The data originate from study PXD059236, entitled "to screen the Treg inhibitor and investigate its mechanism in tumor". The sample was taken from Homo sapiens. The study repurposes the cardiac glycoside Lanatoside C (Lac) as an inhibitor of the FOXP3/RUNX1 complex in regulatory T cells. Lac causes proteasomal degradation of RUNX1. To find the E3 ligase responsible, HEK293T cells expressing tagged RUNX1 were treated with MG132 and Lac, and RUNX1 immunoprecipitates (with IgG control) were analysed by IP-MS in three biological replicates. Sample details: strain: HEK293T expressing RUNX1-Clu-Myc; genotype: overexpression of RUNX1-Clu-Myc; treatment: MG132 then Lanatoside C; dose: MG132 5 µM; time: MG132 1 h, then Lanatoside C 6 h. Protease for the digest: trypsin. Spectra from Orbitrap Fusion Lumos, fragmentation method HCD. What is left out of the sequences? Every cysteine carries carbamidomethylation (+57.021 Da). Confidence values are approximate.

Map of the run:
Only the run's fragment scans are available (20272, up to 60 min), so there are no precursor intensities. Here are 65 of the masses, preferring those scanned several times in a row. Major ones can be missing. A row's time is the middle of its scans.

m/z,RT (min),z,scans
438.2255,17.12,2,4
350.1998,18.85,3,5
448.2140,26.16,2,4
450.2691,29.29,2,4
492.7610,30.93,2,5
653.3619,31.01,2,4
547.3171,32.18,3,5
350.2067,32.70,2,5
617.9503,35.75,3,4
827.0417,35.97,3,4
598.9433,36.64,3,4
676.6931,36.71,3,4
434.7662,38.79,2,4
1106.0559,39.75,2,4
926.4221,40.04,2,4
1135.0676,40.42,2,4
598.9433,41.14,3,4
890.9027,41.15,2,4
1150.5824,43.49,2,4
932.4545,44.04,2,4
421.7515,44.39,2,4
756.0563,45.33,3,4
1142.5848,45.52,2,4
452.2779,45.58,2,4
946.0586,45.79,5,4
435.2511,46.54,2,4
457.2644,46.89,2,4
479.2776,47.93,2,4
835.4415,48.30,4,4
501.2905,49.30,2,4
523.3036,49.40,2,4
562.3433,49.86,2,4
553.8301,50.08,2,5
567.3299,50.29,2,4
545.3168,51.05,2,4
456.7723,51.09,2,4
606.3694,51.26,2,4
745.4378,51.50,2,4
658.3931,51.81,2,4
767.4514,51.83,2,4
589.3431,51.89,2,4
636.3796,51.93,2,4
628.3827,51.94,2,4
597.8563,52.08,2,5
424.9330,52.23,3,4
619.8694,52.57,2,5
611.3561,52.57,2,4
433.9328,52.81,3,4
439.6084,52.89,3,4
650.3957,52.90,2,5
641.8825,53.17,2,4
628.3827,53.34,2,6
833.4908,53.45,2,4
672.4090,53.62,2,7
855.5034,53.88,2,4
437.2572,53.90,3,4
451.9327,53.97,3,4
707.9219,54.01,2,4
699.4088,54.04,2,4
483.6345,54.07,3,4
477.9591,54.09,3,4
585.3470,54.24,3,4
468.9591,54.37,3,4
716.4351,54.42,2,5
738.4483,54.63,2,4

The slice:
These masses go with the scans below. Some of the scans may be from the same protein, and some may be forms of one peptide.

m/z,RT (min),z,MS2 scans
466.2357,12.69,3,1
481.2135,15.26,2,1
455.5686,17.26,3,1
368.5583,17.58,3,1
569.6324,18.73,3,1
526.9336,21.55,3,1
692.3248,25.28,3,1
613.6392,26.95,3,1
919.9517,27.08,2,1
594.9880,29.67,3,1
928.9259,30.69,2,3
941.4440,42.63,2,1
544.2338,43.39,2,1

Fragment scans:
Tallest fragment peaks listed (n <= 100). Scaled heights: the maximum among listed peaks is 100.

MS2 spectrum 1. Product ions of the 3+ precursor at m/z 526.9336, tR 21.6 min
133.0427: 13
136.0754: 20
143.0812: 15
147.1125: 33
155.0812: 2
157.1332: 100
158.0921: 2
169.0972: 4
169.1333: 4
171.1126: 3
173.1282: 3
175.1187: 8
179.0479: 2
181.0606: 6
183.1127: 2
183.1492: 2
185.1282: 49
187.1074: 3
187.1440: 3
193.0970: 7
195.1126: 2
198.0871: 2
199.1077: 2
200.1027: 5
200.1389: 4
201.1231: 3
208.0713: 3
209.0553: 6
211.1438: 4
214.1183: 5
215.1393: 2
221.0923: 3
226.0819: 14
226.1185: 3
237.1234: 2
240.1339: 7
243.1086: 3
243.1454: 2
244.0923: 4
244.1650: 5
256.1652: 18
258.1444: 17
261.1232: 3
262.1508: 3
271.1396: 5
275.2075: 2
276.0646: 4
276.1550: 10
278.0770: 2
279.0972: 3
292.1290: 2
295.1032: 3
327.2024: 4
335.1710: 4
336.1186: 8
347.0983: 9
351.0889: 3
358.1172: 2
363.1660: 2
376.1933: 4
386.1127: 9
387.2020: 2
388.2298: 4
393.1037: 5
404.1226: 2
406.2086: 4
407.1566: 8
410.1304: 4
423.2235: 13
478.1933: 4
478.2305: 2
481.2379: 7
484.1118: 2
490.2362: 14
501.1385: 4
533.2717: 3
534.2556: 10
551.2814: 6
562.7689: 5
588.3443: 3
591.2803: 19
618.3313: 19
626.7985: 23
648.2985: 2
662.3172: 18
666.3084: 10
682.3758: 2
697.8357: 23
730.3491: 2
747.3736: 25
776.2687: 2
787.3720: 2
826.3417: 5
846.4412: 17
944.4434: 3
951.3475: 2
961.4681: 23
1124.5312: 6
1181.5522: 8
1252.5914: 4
Hits:
#1 ALAAAGYDVEKNNSR - 0.99
Peak assignments:
m/z 136.0754: immonium Y
m/z 143.0812: AA internal
m/z 157.1332: a2
m/z 158.0921: y1-17
m/z 175.1187: y1
m/z 185.1282: b2
m/z 193.0970: GY-28 internal
m/z 200.1027: AAG internal
m/z 214.1183: AAA internal
m/z 221.0923: GY internal
m/z 240.1339: EK-18 internal
m/z 243.1454: KN internal
m/z 256.1652: b3
m/z 258.1444: EK internal
m/z 262.1508: y2
m/z 271.1396: AAAG internal
m/z 279.0972: YD internal
m/z 292.1290: AGY internal
m/z 327.2024: b4
m/z 336.1186: GYD internal
m/z 363.1660: AAGY internal
m/z 376.1933: y3
m/z 407.1566: AGYD internal
m/z 481.2379: y8(2+)
m/z 490.2362: y4
m/z 562.7689: y9(2+)
m/z 591.2803: y10(2+)
m/z 626.7985: y11(2+)
m/z 662.3172: y12(2+)
m/z 697.8357: y13(2+)
m/z 730.3491: y6-17
m/z 747.3736: y6
m/z 846.4412: y7
m/z 944.4434: y8-17
m/z 961.4681: b10
m/z 1124.5312: y9
m/z 1181.5522: y10
m/z 1252.5914: y11

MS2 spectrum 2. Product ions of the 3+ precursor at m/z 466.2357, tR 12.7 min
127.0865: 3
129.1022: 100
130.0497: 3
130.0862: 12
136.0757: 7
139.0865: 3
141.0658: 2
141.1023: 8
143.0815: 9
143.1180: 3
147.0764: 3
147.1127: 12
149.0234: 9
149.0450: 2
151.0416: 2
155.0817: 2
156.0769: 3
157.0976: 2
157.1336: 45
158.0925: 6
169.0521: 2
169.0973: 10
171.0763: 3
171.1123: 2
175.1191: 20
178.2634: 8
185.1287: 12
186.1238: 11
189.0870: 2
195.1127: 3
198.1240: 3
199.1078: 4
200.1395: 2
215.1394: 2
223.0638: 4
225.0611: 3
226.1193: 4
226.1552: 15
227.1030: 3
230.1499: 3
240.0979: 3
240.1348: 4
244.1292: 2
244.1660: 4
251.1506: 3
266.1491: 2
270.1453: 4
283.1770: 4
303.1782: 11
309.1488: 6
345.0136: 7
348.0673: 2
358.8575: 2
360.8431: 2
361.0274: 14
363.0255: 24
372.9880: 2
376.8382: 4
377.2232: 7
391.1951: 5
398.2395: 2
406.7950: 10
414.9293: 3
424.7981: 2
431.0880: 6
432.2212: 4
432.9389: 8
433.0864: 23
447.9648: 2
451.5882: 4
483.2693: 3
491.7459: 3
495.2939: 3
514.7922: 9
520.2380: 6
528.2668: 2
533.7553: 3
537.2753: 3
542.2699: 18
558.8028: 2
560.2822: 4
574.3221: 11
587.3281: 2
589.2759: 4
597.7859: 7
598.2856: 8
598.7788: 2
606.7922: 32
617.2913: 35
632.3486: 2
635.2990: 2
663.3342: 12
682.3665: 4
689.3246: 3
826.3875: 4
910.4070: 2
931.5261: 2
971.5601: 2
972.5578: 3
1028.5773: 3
Hits:
#1 ALETRHEQEQR - 0.99
Peak assignments:
m/z 157.1336: a2
m/z 158.0925: y1-17
m/z 175.1191: y1
m/z 185.1287: b2
m/z 303.1782: y2
m/z 432.2212: y3
m/z 491.7459: y7(2+)
m/z 533.7553: y8-17(2+)
m/z 542.2699: y8(2+)
m/z 560.2822: y4
m/z 597.7859: y9-18(2+)
m/z 598.2856: y9-18(2+) 13C
m/z 606.7922: y9(2+)
m/z 663.3342: y10(2+)
m/z 689.3246: y5
m/z 826.3875: y6

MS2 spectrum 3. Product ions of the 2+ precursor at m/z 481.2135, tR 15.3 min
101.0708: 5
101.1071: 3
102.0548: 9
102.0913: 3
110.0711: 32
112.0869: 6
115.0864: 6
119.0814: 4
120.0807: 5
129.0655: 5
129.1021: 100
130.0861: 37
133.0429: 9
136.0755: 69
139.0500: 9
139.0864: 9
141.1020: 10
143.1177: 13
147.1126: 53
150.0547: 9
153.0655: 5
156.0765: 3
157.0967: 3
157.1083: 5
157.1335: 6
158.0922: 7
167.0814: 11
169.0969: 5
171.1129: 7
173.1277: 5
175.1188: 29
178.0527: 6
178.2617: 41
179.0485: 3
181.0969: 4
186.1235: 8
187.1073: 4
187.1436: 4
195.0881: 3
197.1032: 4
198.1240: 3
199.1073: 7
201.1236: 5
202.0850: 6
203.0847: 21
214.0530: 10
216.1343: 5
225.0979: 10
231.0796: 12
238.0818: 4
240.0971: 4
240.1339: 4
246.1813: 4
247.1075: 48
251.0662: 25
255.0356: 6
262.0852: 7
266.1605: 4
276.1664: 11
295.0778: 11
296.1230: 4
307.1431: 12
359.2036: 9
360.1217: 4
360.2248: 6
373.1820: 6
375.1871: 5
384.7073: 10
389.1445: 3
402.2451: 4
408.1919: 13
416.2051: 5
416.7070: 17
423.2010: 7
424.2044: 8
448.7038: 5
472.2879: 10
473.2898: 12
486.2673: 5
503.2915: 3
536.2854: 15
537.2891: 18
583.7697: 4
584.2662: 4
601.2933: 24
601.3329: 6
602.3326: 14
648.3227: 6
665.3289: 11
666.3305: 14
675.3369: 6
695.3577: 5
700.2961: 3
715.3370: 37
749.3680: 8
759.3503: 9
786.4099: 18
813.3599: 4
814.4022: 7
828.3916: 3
Hits: no reliable match

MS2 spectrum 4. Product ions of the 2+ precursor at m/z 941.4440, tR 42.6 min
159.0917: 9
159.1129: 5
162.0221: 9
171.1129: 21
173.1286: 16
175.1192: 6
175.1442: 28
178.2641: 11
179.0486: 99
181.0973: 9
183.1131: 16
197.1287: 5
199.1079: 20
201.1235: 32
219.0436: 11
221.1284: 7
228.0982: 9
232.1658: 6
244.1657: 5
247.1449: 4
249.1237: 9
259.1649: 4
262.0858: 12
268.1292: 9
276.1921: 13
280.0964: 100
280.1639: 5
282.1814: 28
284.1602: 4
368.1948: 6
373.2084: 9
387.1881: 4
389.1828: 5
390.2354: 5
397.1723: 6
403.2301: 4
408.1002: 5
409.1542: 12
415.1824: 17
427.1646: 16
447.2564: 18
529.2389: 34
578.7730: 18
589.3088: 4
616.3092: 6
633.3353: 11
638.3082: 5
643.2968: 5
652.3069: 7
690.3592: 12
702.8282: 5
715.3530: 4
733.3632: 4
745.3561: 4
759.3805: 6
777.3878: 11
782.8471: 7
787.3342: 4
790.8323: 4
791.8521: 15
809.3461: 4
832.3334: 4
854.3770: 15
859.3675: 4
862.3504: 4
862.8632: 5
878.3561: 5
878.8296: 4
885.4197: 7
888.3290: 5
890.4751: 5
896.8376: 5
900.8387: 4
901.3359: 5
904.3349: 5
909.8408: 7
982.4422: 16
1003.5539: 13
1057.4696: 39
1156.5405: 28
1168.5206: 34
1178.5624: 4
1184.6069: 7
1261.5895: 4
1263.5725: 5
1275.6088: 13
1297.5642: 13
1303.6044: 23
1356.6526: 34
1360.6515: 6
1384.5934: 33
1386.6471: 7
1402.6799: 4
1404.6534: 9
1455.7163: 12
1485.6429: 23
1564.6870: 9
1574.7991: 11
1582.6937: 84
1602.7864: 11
Hits:
#1 LSVPTSEWQRGDVFTC - 0.99
Peak assignments:
m/z 159.0917: immonium W
m/z 171.1129: PT-28 internal
m/z 173.1286: a2
m/z 179.0486: y1
m/z 181.0973: PT-18 internal
m/z 183.1131: b2-18
m/z 197.1287: VP internal
m/z 199.1079: PT internal
m/z 201.1235: b2
m/z 221.1284: FT-28 internal
m/z 247.1449: VF internal
m/z 249.1237: FT internal
m/z 262.0858: y2-18
m/z 280.0964: y2
m/z 282.1814: b3-18
m/z 284.1602: SVP internal
m/z 409.1542: y3-18
m/z 415.1824: PTSE internal
m/z 427.1646: y3
m/z 782.8471: y13-18(2+)
m/z 791.8521: y13(2+)
m/z 854.3770: y7
m/z 982.4422: y8
m/z 1168.5206: y9
m/z 1184.6069: b10
m/z 1297.5642: y10
m/z 1356.6526: b12
m/z 1384.5934: y11
m/z 1455.7163: b13
m/z 1485.6429: y12
m/z 1564.6870: y13-18
m/z 1574.7991: a14
m/z 1582.6937: y13
m/z 1602.7864: b14

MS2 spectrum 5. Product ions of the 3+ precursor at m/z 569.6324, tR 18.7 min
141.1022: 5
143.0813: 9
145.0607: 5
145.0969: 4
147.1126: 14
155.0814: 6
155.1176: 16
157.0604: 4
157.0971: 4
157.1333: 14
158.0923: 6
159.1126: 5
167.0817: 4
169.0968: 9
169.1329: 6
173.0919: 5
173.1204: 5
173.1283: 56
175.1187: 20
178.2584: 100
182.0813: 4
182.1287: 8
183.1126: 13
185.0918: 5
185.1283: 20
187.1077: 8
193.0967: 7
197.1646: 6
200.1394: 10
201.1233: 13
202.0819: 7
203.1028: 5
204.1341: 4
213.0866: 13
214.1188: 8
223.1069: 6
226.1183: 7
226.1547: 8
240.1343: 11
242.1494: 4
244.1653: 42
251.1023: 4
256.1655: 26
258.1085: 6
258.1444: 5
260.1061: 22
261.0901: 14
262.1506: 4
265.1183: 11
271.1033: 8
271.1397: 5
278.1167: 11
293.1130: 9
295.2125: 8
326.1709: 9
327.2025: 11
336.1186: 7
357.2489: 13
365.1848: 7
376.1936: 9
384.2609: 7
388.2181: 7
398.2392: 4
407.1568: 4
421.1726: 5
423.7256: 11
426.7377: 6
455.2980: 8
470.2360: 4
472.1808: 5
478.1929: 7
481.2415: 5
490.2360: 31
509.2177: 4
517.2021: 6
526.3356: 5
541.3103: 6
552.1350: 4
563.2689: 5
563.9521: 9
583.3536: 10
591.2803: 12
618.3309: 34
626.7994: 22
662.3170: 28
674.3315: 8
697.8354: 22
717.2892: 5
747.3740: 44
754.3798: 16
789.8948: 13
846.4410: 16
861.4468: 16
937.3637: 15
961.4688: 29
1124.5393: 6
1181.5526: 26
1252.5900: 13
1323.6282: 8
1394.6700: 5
Compared with scan 1, the neutral mass is about 128.10 Da heavier. Shared peaks include scan 1's y8(2+), y9, y10, y10(2+), y11, y11(2+), y12(2+) and y13(2+). Moved by the same mass: that scan's b3 to 384.2609 (b4 here), b4 to 455.2980 (b5 here).
Hits:
#1 KALAAAGYDVEKNNSR - 0.99
Peak assignments:
m/z 143.0813: AA internal
m/z 157.1333: AL-28 internal
m/z 158.0923: y1-17
m/z 175.1187: y1
m/z 182.1287: b2-18
m/z 183.1126: b2-17
m/z 185.1283: AL internal
m/z 200.1394: b2
m/z 202.0819: NS internal
m/z 214.1188: AAA internal
m/z 240.1343: EK-18 internal
m/z 256.1655: ALA internal
m/z 258.1444: EK internal
m/z 262.1506: y2
m/z 271.1397: AAAG internal
m/z 295.2125: b3-18
m/z 327.2025: ALAA internal
m/z 336.1186: GYD internal
m/z 365.1848: y6-18(2+)
m/z 376.1936: y3
m/z 384.2609: b4
m/z 407.1568: AGYD internal
m/z 423.7256: y7(2+)
m/z 455.2980: b5
m/z 481.2415: y8(2+)
m/z 490.2360: y4
m/z 526.3356: b6
m/z 563.9521: precursor-17(3+)
m/z 583.3536: b7
m/z 591.2803: y10(2+)
m/z 618.3309: y5
m/z 626.7994: y11(2+)
m/z 662.3170: y12(2+)
m/z 697.8354: y13(2+)
m/z 747.3740: y6
m/z 754.3798: y14(2+)
m/z 789.8948: y15(2+)
m/z 846.4410: y7
m/z 861.4468: b9
m/z 961.4688: y8
m/z 1124.5393: y9
m/z 1181.5526: y10
m/z 1252.5900: y11
m/z 1323.6282: y12
m/z 1394.6700: y13

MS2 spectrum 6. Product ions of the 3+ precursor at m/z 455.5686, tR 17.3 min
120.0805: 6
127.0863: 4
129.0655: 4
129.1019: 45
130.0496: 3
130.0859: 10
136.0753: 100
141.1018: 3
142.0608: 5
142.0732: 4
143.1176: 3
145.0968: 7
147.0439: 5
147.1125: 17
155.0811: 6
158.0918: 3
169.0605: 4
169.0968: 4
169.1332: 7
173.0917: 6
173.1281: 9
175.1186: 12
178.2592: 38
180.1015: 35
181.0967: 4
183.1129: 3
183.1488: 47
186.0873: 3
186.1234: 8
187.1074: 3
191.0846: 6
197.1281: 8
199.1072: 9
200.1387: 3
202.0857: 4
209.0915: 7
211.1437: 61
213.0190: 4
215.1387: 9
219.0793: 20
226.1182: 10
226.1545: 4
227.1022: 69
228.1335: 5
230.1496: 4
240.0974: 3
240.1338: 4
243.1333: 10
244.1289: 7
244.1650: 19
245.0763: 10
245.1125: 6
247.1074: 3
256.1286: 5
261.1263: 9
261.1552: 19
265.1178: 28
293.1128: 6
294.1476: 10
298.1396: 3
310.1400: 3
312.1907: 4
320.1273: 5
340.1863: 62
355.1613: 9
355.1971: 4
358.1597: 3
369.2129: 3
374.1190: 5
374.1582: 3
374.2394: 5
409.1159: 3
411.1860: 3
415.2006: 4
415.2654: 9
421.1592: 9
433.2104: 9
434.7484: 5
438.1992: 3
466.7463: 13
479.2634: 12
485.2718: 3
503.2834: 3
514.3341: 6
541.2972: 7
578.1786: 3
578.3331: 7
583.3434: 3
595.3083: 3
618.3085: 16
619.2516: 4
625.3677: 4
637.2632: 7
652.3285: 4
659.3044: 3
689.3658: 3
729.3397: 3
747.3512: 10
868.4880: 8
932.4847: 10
Hits:
#1 IM[+15.9949]ATPEQVGKM[+15.9949]K - 0.90
Peak assignments:
m/z 129.1019: y1-18
m/z 130.0859: y1-17
m/z 147.1125: y1
m/z 197.1281: b2-64
m/z 230.1496: y2-64
m/z 240.1338: y4(2+)
m/z 261.1263: b2
m/z 294.1476: y2
m/z 369.2129: b4-64
m/z 415.2006: b4-18
m/z 415.2654: y4-64
m/z 433.2104: b4
m/z 434.7484: y8-64(2+)
m/z 466.7463: y8(2+)
m/z 479.2634: y4
m/z 514.3341: y5-64
m/z 578.3331: y5
m/z 595.3083: b6-64
m/z 659.3044: b6
m/z 689.3658: y6-17
m/z 868.4880: y8-64
m/z 932.4847: y8

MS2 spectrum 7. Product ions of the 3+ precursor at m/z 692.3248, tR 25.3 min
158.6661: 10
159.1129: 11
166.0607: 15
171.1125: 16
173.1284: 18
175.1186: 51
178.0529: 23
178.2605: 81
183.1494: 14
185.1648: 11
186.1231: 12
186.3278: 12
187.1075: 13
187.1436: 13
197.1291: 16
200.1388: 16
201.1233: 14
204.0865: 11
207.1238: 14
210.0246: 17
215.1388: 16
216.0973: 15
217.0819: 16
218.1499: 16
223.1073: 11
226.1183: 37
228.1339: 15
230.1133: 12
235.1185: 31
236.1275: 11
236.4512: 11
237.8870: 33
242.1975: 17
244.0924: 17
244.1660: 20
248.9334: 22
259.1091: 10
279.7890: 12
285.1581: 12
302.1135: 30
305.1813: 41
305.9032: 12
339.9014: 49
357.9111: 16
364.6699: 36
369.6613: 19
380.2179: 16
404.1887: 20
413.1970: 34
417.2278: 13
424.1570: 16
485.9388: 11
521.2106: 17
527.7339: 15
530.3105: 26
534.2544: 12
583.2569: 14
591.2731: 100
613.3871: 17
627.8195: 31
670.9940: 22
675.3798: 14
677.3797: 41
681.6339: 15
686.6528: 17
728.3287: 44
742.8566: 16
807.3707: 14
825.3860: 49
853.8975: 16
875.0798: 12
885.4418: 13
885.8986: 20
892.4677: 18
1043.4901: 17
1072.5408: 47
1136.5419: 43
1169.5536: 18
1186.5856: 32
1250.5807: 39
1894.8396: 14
Hits:
#1 RIM[+15.9949]LFTNEDNPHGNDSAK - 0.99
Peak assignments:
m/z 200.1388: y2-18
m/z 201.1233: y2-17
m/z 218.1499: y2
m/z 242.1975: a2
m/z 305.1813: y3
m/z 364.6699: y7(2+)
m/z 404.1887: y8-18(2+)
m/z 413.1970: y8(2+)
m/z 417.2278: b3
m/z 424.1570: HGND internal
m/z 521.2106: PHGND internal
m/z 527.7339: y10(2+)
m/z 530.3105: b4
m/z 534.2544: y5
m/z 591.2731: y6
m/z 670.9940: precursor-64(3+)
m/z 677.3797: b5
m/z 686.6528: precursor-17(3+)
m/z 728.3287: y7
m/z 742.8566: b12(2+)
m/z 807.3707: y8-18
m/z 825.3860: y8
m/z 885.8986: b15(2+)
m/z 892.4677: b7
m/z 1072.5408: b9-64
m/z 1136.5419: b9
m/z 1186.5856: b10-64
m/z 1250.5807: b10

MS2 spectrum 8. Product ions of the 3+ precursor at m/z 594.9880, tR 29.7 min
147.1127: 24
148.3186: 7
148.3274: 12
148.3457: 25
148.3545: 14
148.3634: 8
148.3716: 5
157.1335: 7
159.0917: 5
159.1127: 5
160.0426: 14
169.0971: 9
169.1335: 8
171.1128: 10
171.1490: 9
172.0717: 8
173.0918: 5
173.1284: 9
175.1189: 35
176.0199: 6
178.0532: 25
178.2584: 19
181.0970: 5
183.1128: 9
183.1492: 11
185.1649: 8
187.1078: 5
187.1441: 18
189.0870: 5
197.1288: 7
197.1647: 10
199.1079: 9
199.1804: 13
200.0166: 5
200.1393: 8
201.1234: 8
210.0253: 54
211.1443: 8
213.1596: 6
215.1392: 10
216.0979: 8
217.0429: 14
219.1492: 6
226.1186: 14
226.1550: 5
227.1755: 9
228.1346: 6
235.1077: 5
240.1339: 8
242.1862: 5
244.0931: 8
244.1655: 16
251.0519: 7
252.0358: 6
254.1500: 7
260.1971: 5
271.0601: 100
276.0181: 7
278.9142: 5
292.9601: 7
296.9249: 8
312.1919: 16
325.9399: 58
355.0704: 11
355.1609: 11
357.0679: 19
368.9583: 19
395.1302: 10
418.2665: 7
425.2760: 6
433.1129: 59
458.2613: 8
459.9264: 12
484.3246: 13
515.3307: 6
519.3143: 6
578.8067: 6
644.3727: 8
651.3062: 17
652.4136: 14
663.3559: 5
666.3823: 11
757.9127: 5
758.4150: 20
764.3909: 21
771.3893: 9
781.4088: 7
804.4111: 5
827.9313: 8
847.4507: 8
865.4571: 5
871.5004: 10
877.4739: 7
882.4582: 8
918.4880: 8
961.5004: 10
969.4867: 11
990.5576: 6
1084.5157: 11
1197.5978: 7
Hits:
#1 KLSEKLDSTDFTGTIK - 0.90
Peak assignments:
m/z 147.1127: y1
m/z 201.1234: y4-17(2+)
m/z 242.1862: b2
m/z 260.1971: y2
m/z 312.1919: b3-17
m/z 418.2665: y4
m/z 458.2613: b4
m/z 519.3143: y5
m/z 663.3559: y12(2+)
m/z 666.3823: y6
m/z 771.3893: y14(2+)
m/z 781.4088: y7
m/z 827.9313: y15(2+)
m/z 882.4582: y8
m/z 969.4867: y9
m/z 1084.5157: y10
m/z 1197.5978: y11

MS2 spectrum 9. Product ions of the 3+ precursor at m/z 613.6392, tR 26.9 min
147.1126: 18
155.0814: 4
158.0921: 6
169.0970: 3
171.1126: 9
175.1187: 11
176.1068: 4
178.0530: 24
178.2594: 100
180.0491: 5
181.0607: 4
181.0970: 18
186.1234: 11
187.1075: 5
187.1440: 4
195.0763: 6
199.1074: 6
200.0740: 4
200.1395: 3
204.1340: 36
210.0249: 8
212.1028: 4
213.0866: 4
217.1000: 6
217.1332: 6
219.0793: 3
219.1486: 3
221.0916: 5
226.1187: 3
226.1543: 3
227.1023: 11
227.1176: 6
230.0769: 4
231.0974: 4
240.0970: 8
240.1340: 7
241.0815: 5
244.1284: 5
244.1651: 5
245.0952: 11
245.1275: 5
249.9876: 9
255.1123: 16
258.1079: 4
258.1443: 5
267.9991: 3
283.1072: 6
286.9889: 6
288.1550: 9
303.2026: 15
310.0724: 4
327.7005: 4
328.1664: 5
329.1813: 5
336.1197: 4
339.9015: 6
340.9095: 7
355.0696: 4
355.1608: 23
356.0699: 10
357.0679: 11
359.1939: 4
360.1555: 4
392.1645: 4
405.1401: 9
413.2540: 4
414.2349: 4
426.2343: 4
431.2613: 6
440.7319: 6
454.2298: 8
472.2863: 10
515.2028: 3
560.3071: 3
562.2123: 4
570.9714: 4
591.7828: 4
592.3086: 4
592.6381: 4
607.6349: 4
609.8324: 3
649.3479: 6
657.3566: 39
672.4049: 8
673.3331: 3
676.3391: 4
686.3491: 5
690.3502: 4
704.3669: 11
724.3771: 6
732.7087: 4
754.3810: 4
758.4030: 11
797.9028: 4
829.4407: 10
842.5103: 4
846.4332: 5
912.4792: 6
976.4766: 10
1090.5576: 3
Hits:
#1 M[+15.9949]PFTEKIM[+15.9949]ATPEQVGK - 0.99
Peak assignments:
m/z 147.1126: y1
m/z 181.0970: b2-64
m/z 186.1234: y2-18
m/z 187.1075: y2-17
m/z 204.1340: y2
m/z 217.1000: a2
m/z 245.0952: b2
m/z 303.2026: y3
m/z 328.1664: b3-64
m/z 329.1813: y6(2+)
m/z 355.1608: PEQ internal
m/z 359.1939: TEK internal
m/z 392.1645: b3
m/z 414.2349: y4-17
m/z 431.2613: y4
m/z 454.2298: PEQV internal
m/z 560.3071: y5
m/z 591.7828: b10(2+)
m/z 592.3086: precursor-64(3+)
m/z 592.6381: precursor-64(3+) 13C
m/z 607.6349: precursor-18(3+)
m/z 657.3566: y6
m/z 686.3491: b6-64
m/z 724.3771: y13(2+)
m/z 758.4030: y7
m/z 797.9028: y14(2+)
m/z 829.4407: y8
m/z 846.4332: y15(2+)
m/z 912.4792: y9-64
m/z 976.4766: y9

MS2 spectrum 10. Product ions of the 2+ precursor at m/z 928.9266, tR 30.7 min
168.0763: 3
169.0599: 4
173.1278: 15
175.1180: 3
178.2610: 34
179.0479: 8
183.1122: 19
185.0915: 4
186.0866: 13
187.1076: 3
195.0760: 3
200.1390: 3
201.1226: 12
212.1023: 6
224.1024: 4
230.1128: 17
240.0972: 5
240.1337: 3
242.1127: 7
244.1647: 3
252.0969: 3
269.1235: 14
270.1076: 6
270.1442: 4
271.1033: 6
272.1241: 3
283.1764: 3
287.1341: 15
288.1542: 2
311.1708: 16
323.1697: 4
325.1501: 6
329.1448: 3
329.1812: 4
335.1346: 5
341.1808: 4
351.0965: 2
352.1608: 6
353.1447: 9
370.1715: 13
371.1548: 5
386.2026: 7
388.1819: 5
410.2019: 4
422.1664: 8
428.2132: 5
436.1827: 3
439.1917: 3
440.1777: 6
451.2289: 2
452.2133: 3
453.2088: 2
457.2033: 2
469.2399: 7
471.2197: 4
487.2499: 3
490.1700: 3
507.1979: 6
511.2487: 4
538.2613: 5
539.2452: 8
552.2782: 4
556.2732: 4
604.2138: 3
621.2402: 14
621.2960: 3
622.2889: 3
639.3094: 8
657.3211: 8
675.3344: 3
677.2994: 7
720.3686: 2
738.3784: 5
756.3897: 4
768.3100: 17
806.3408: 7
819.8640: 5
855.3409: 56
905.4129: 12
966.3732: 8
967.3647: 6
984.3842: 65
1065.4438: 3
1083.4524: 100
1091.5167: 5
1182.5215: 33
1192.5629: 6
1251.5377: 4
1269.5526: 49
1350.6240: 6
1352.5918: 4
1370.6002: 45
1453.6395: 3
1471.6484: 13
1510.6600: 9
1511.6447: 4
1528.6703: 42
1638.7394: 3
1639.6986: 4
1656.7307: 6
Hits:
#1 VTQGTTSVVQ[+0.9840]SFNRGDC - 0.99
Peak assignments:
m/z 173.1278: a2
m/z 179.0479: y1
m/z 183.1122: b2-18
m/z 186.0866: QG internal
m/z 187.1076: SV internal
m/z 201.1226: b2
m/z 212.1023: TQ-18 internal
m/z 230.1128: TQ internal
m/z 269.1235: TQG-18 internal
m/z 270.1442: TSV-18 internal
m/z 287.1341: TQG internal
m/z 288.1542: TSV internal
m/z 311.1708: b3-18
m/z 329.1812: b3
m/z 351.0965: y3
m/z 386.2026: b4
m/z 388.1819: TQGT internal
m/z 469.2399: b5-18
m/z 487.2499: b5
m/z 490.1700: y4-17
m/z 507.1979: y4
m/z 604.2138: y5-17
m/z 621.2402: y5
m/z 657.3211: b7-18
m/z 675.3344: b7
m/z 756.3897: b8-18
m/z 768.3100: y6
m/z 819.8640: y15-18(2+)
m/z 855.3409: y7
m/z 966.3732: y8-18
m/z 967.3647: y8-17
m/z 984.3842: y8
m/z 1065.4438: y9-18
m/z 1083.4524: y9
m/z 1182.5215: y10
m/z 1251.5377: y11-18
m/z 1269.5526: y11
m/z 1352.5918: y12-18
m/z 1370.6002: y12
m/z 1453.6395: y13-18
m/z 1471.6484: y13
m/z 1510.6600: y14-18
m/z 1511.6447: y14-17
m/z 1528.6703: y14
m/z 1639.6986: y15-17
m/z 1656.7307: y15

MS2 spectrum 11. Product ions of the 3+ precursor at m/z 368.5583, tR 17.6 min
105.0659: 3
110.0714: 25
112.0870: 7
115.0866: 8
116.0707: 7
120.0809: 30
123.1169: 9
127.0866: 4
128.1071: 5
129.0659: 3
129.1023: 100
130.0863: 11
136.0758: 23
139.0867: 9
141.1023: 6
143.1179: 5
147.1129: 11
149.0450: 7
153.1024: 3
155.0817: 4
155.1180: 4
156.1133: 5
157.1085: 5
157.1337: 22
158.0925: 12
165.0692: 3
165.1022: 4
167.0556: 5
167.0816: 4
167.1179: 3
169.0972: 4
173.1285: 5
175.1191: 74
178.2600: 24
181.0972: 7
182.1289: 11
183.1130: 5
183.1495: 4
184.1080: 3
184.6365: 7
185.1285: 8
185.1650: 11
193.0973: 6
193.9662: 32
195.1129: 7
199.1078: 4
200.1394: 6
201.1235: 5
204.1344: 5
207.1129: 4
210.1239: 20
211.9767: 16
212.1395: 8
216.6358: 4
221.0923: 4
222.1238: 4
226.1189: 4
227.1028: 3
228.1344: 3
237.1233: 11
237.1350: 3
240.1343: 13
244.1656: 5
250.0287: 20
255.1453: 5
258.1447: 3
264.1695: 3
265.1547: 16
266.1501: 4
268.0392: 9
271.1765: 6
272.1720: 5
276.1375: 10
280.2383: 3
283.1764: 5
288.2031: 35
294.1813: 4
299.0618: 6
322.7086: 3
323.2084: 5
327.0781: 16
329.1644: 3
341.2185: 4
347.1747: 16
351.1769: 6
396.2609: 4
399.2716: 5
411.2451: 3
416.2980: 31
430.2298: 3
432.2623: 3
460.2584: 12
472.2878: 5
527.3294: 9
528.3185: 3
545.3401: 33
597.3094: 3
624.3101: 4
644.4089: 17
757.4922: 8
Hits:
#1 M[+15.9949]KAIVEKLR - 0.99
Peak assignments:
m/z 112.0870: immonium R-17
m/z 157.1085: y1-18
m/z 158.0925: y1-17
m/z 175.1191: y1
m/z 200.1394: y3-17(2+)
m/z 212.1395: b2-64
m/z 264.1695: y4-18(2+)
m/z 271.1765: y2-17
m/z 276.1375: b2
m/z 283.1764: b3-64
m/z 288.2031: y2
m/z 322.7086: y5(2+)
m/z 329.1644: b3-18
m/z 347.1747: b3
m/z 396.2609: b4-64
m/z 399.2716: y3-17
m/z 416.2980: y3
m/z 432.2623: a4
m/z 460.2584: b4
m/z 527.3294: y4-18
m/z 528.3185: y4-17
m/z 545.3401: y4
m/z 644.4089: y5
m/z 757.4922: y6

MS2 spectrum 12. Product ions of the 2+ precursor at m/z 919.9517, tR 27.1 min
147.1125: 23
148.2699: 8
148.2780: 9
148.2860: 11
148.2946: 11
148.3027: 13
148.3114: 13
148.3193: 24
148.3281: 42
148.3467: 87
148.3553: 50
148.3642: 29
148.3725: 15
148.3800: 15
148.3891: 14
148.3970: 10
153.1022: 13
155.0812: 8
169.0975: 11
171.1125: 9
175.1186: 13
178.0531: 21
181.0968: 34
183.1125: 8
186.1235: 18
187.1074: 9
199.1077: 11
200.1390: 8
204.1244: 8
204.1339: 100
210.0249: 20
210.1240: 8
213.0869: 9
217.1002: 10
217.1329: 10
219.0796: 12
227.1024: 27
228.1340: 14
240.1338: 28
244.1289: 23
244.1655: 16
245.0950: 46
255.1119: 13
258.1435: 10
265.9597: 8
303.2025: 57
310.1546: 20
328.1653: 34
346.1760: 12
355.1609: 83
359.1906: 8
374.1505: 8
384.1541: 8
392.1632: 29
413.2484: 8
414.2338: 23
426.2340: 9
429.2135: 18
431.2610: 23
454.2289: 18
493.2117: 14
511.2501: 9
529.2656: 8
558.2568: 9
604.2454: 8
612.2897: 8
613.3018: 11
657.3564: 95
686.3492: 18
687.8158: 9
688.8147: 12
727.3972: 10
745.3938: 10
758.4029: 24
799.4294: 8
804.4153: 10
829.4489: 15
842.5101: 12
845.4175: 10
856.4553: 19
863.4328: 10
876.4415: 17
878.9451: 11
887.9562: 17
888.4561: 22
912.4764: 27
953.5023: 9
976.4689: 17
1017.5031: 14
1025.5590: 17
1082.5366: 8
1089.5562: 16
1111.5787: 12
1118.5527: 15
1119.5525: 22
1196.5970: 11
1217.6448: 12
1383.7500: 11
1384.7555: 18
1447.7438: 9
Same neutral mass as scan 9, in a different charge state and at about the same time. Recurring here: scan 9's b3, y1, y2, y3, y4, y6, y7 and y9.
Hits:
#1 M[+15.9949]PFTEKIM[+15.9949]ATPEQVGK - 0.99
Peak assignments:
m/z 147.1125: y1
m/z 181.0968: b2-64
m/z 186.1235: y2-18
m/z 187.1074: y2-17
m/z 204.1339: y2
m/z 217.1002: a2
m/z 245.0950: b2
m/z 303.2025: y3
m/z 328.1653: b3-64
m/z 346.1760: PFT internal
m/z 355.1609: PEQ internal
m/z 359.1906: TEK internal
m/z 374.1505: b3-18
m/z 392.1632: b3
m/z 413.2484: y4-18
m/z 414.2338: y4-17
m/z 429.2135: b4-64
m/z 431.2610: y4
m/z 454.2289: PEQV internal
m/z 493.2117: b4
m/z 511.2501: PEQVG internal
m/z 558.2568: b5-64
m/z 604.2454: b5-18
m/z 657.3564: y6
m/z 686.3492: b6-64
m/z 758.4029: y7
m/z 799.4294: b7-64
m/z 845.4175: b7-18
m/z 863.4328: b7
m/z 887.9562: precursor-64(2+)
m/z 888.4561: precursor-64(2+) 13C
m/z 912.4764: y9-64
m/z 976.4689: y9
m/z 1017.5031: b9-64
m/z 1025.5590: y10-64
m/z 1089.5562: y10
m/z 1118.5527: b10-64
m/z 1217.6448: y11
m/z 1383.7500: y13-64
m/z 1384.7555: y13-64 13C
m/z 1447.7438: y13

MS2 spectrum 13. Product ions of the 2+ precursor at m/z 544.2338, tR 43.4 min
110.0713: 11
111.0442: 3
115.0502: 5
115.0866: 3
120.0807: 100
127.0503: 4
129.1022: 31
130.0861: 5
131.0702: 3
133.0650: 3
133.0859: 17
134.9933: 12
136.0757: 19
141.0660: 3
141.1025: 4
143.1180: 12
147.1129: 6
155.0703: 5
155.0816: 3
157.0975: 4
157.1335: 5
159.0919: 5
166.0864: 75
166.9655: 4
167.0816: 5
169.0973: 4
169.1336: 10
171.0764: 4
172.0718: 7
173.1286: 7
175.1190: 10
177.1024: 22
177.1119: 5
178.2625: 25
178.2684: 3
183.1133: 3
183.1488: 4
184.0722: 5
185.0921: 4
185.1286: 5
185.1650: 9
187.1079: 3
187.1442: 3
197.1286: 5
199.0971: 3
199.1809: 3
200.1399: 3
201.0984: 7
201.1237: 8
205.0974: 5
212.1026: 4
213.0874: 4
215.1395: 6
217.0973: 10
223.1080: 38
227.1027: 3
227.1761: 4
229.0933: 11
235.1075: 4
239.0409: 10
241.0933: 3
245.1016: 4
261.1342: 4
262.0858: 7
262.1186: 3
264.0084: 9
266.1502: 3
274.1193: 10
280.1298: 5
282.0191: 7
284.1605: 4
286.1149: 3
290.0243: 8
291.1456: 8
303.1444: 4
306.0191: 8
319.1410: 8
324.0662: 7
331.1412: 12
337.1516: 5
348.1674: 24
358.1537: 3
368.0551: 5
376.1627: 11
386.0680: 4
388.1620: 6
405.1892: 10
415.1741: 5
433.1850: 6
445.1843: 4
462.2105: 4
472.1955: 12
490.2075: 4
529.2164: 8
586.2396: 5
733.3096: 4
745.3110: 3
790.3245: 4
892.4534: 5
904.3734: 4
Hits: unknown

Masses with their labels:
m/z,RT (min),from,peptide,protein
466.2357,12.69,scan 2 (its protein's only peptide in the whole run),ALETRHEQEQR,EDC4 (rests on one peptide)
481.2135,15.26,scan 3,unlabelled,-
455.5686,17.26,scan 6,IM[+15.9949]ATPEQVGKM[+15.9949]K,XRCC6
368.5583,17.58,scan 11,M[+15.9949]KAIVEKLR,XRCC6
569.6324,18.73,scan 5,KALAAAGYDVEKNNSR,H1-2 (or a close relative)
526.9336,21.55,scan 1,ALAAAGYDVEKNNSR,H1-2 (or a close relative)
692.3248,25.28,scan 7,RIM[+15.9949]LFTNEDNPHGNDSAK,XRCC6
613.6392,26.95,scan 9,M[+15.9949]PFTEKIM[+15.9949]ATPEQVGK,XRCC6
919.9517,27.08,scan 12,M[+15.9949]PFTEKIM[+15.9949]ATPEQVGK,XRCC6
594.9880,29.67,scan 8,KLSEKLDSTDFTGTIK,TFRC
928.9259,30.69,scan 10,VTQGTTSVVQ[+0.9840]SFNRGDC,-
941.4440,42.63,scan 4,LSVPTSEWQRGDVFTC,-
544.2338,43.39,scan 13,unlabelled,-

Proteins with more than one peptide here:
- Scans 1 and 5: 2 peptides of Histone H1.2 (H1-2, P16403). These scans cover residues 64-79 of its 213 residues. Each could also come from a close relative.
- Scans 6, 7, 9, 11 and 12: 4 peptides of X-ray repair cross-complementing protein 6 (XRCC6, P12956). These scans cover residues 165-182 and 446-470 of its 609 residues.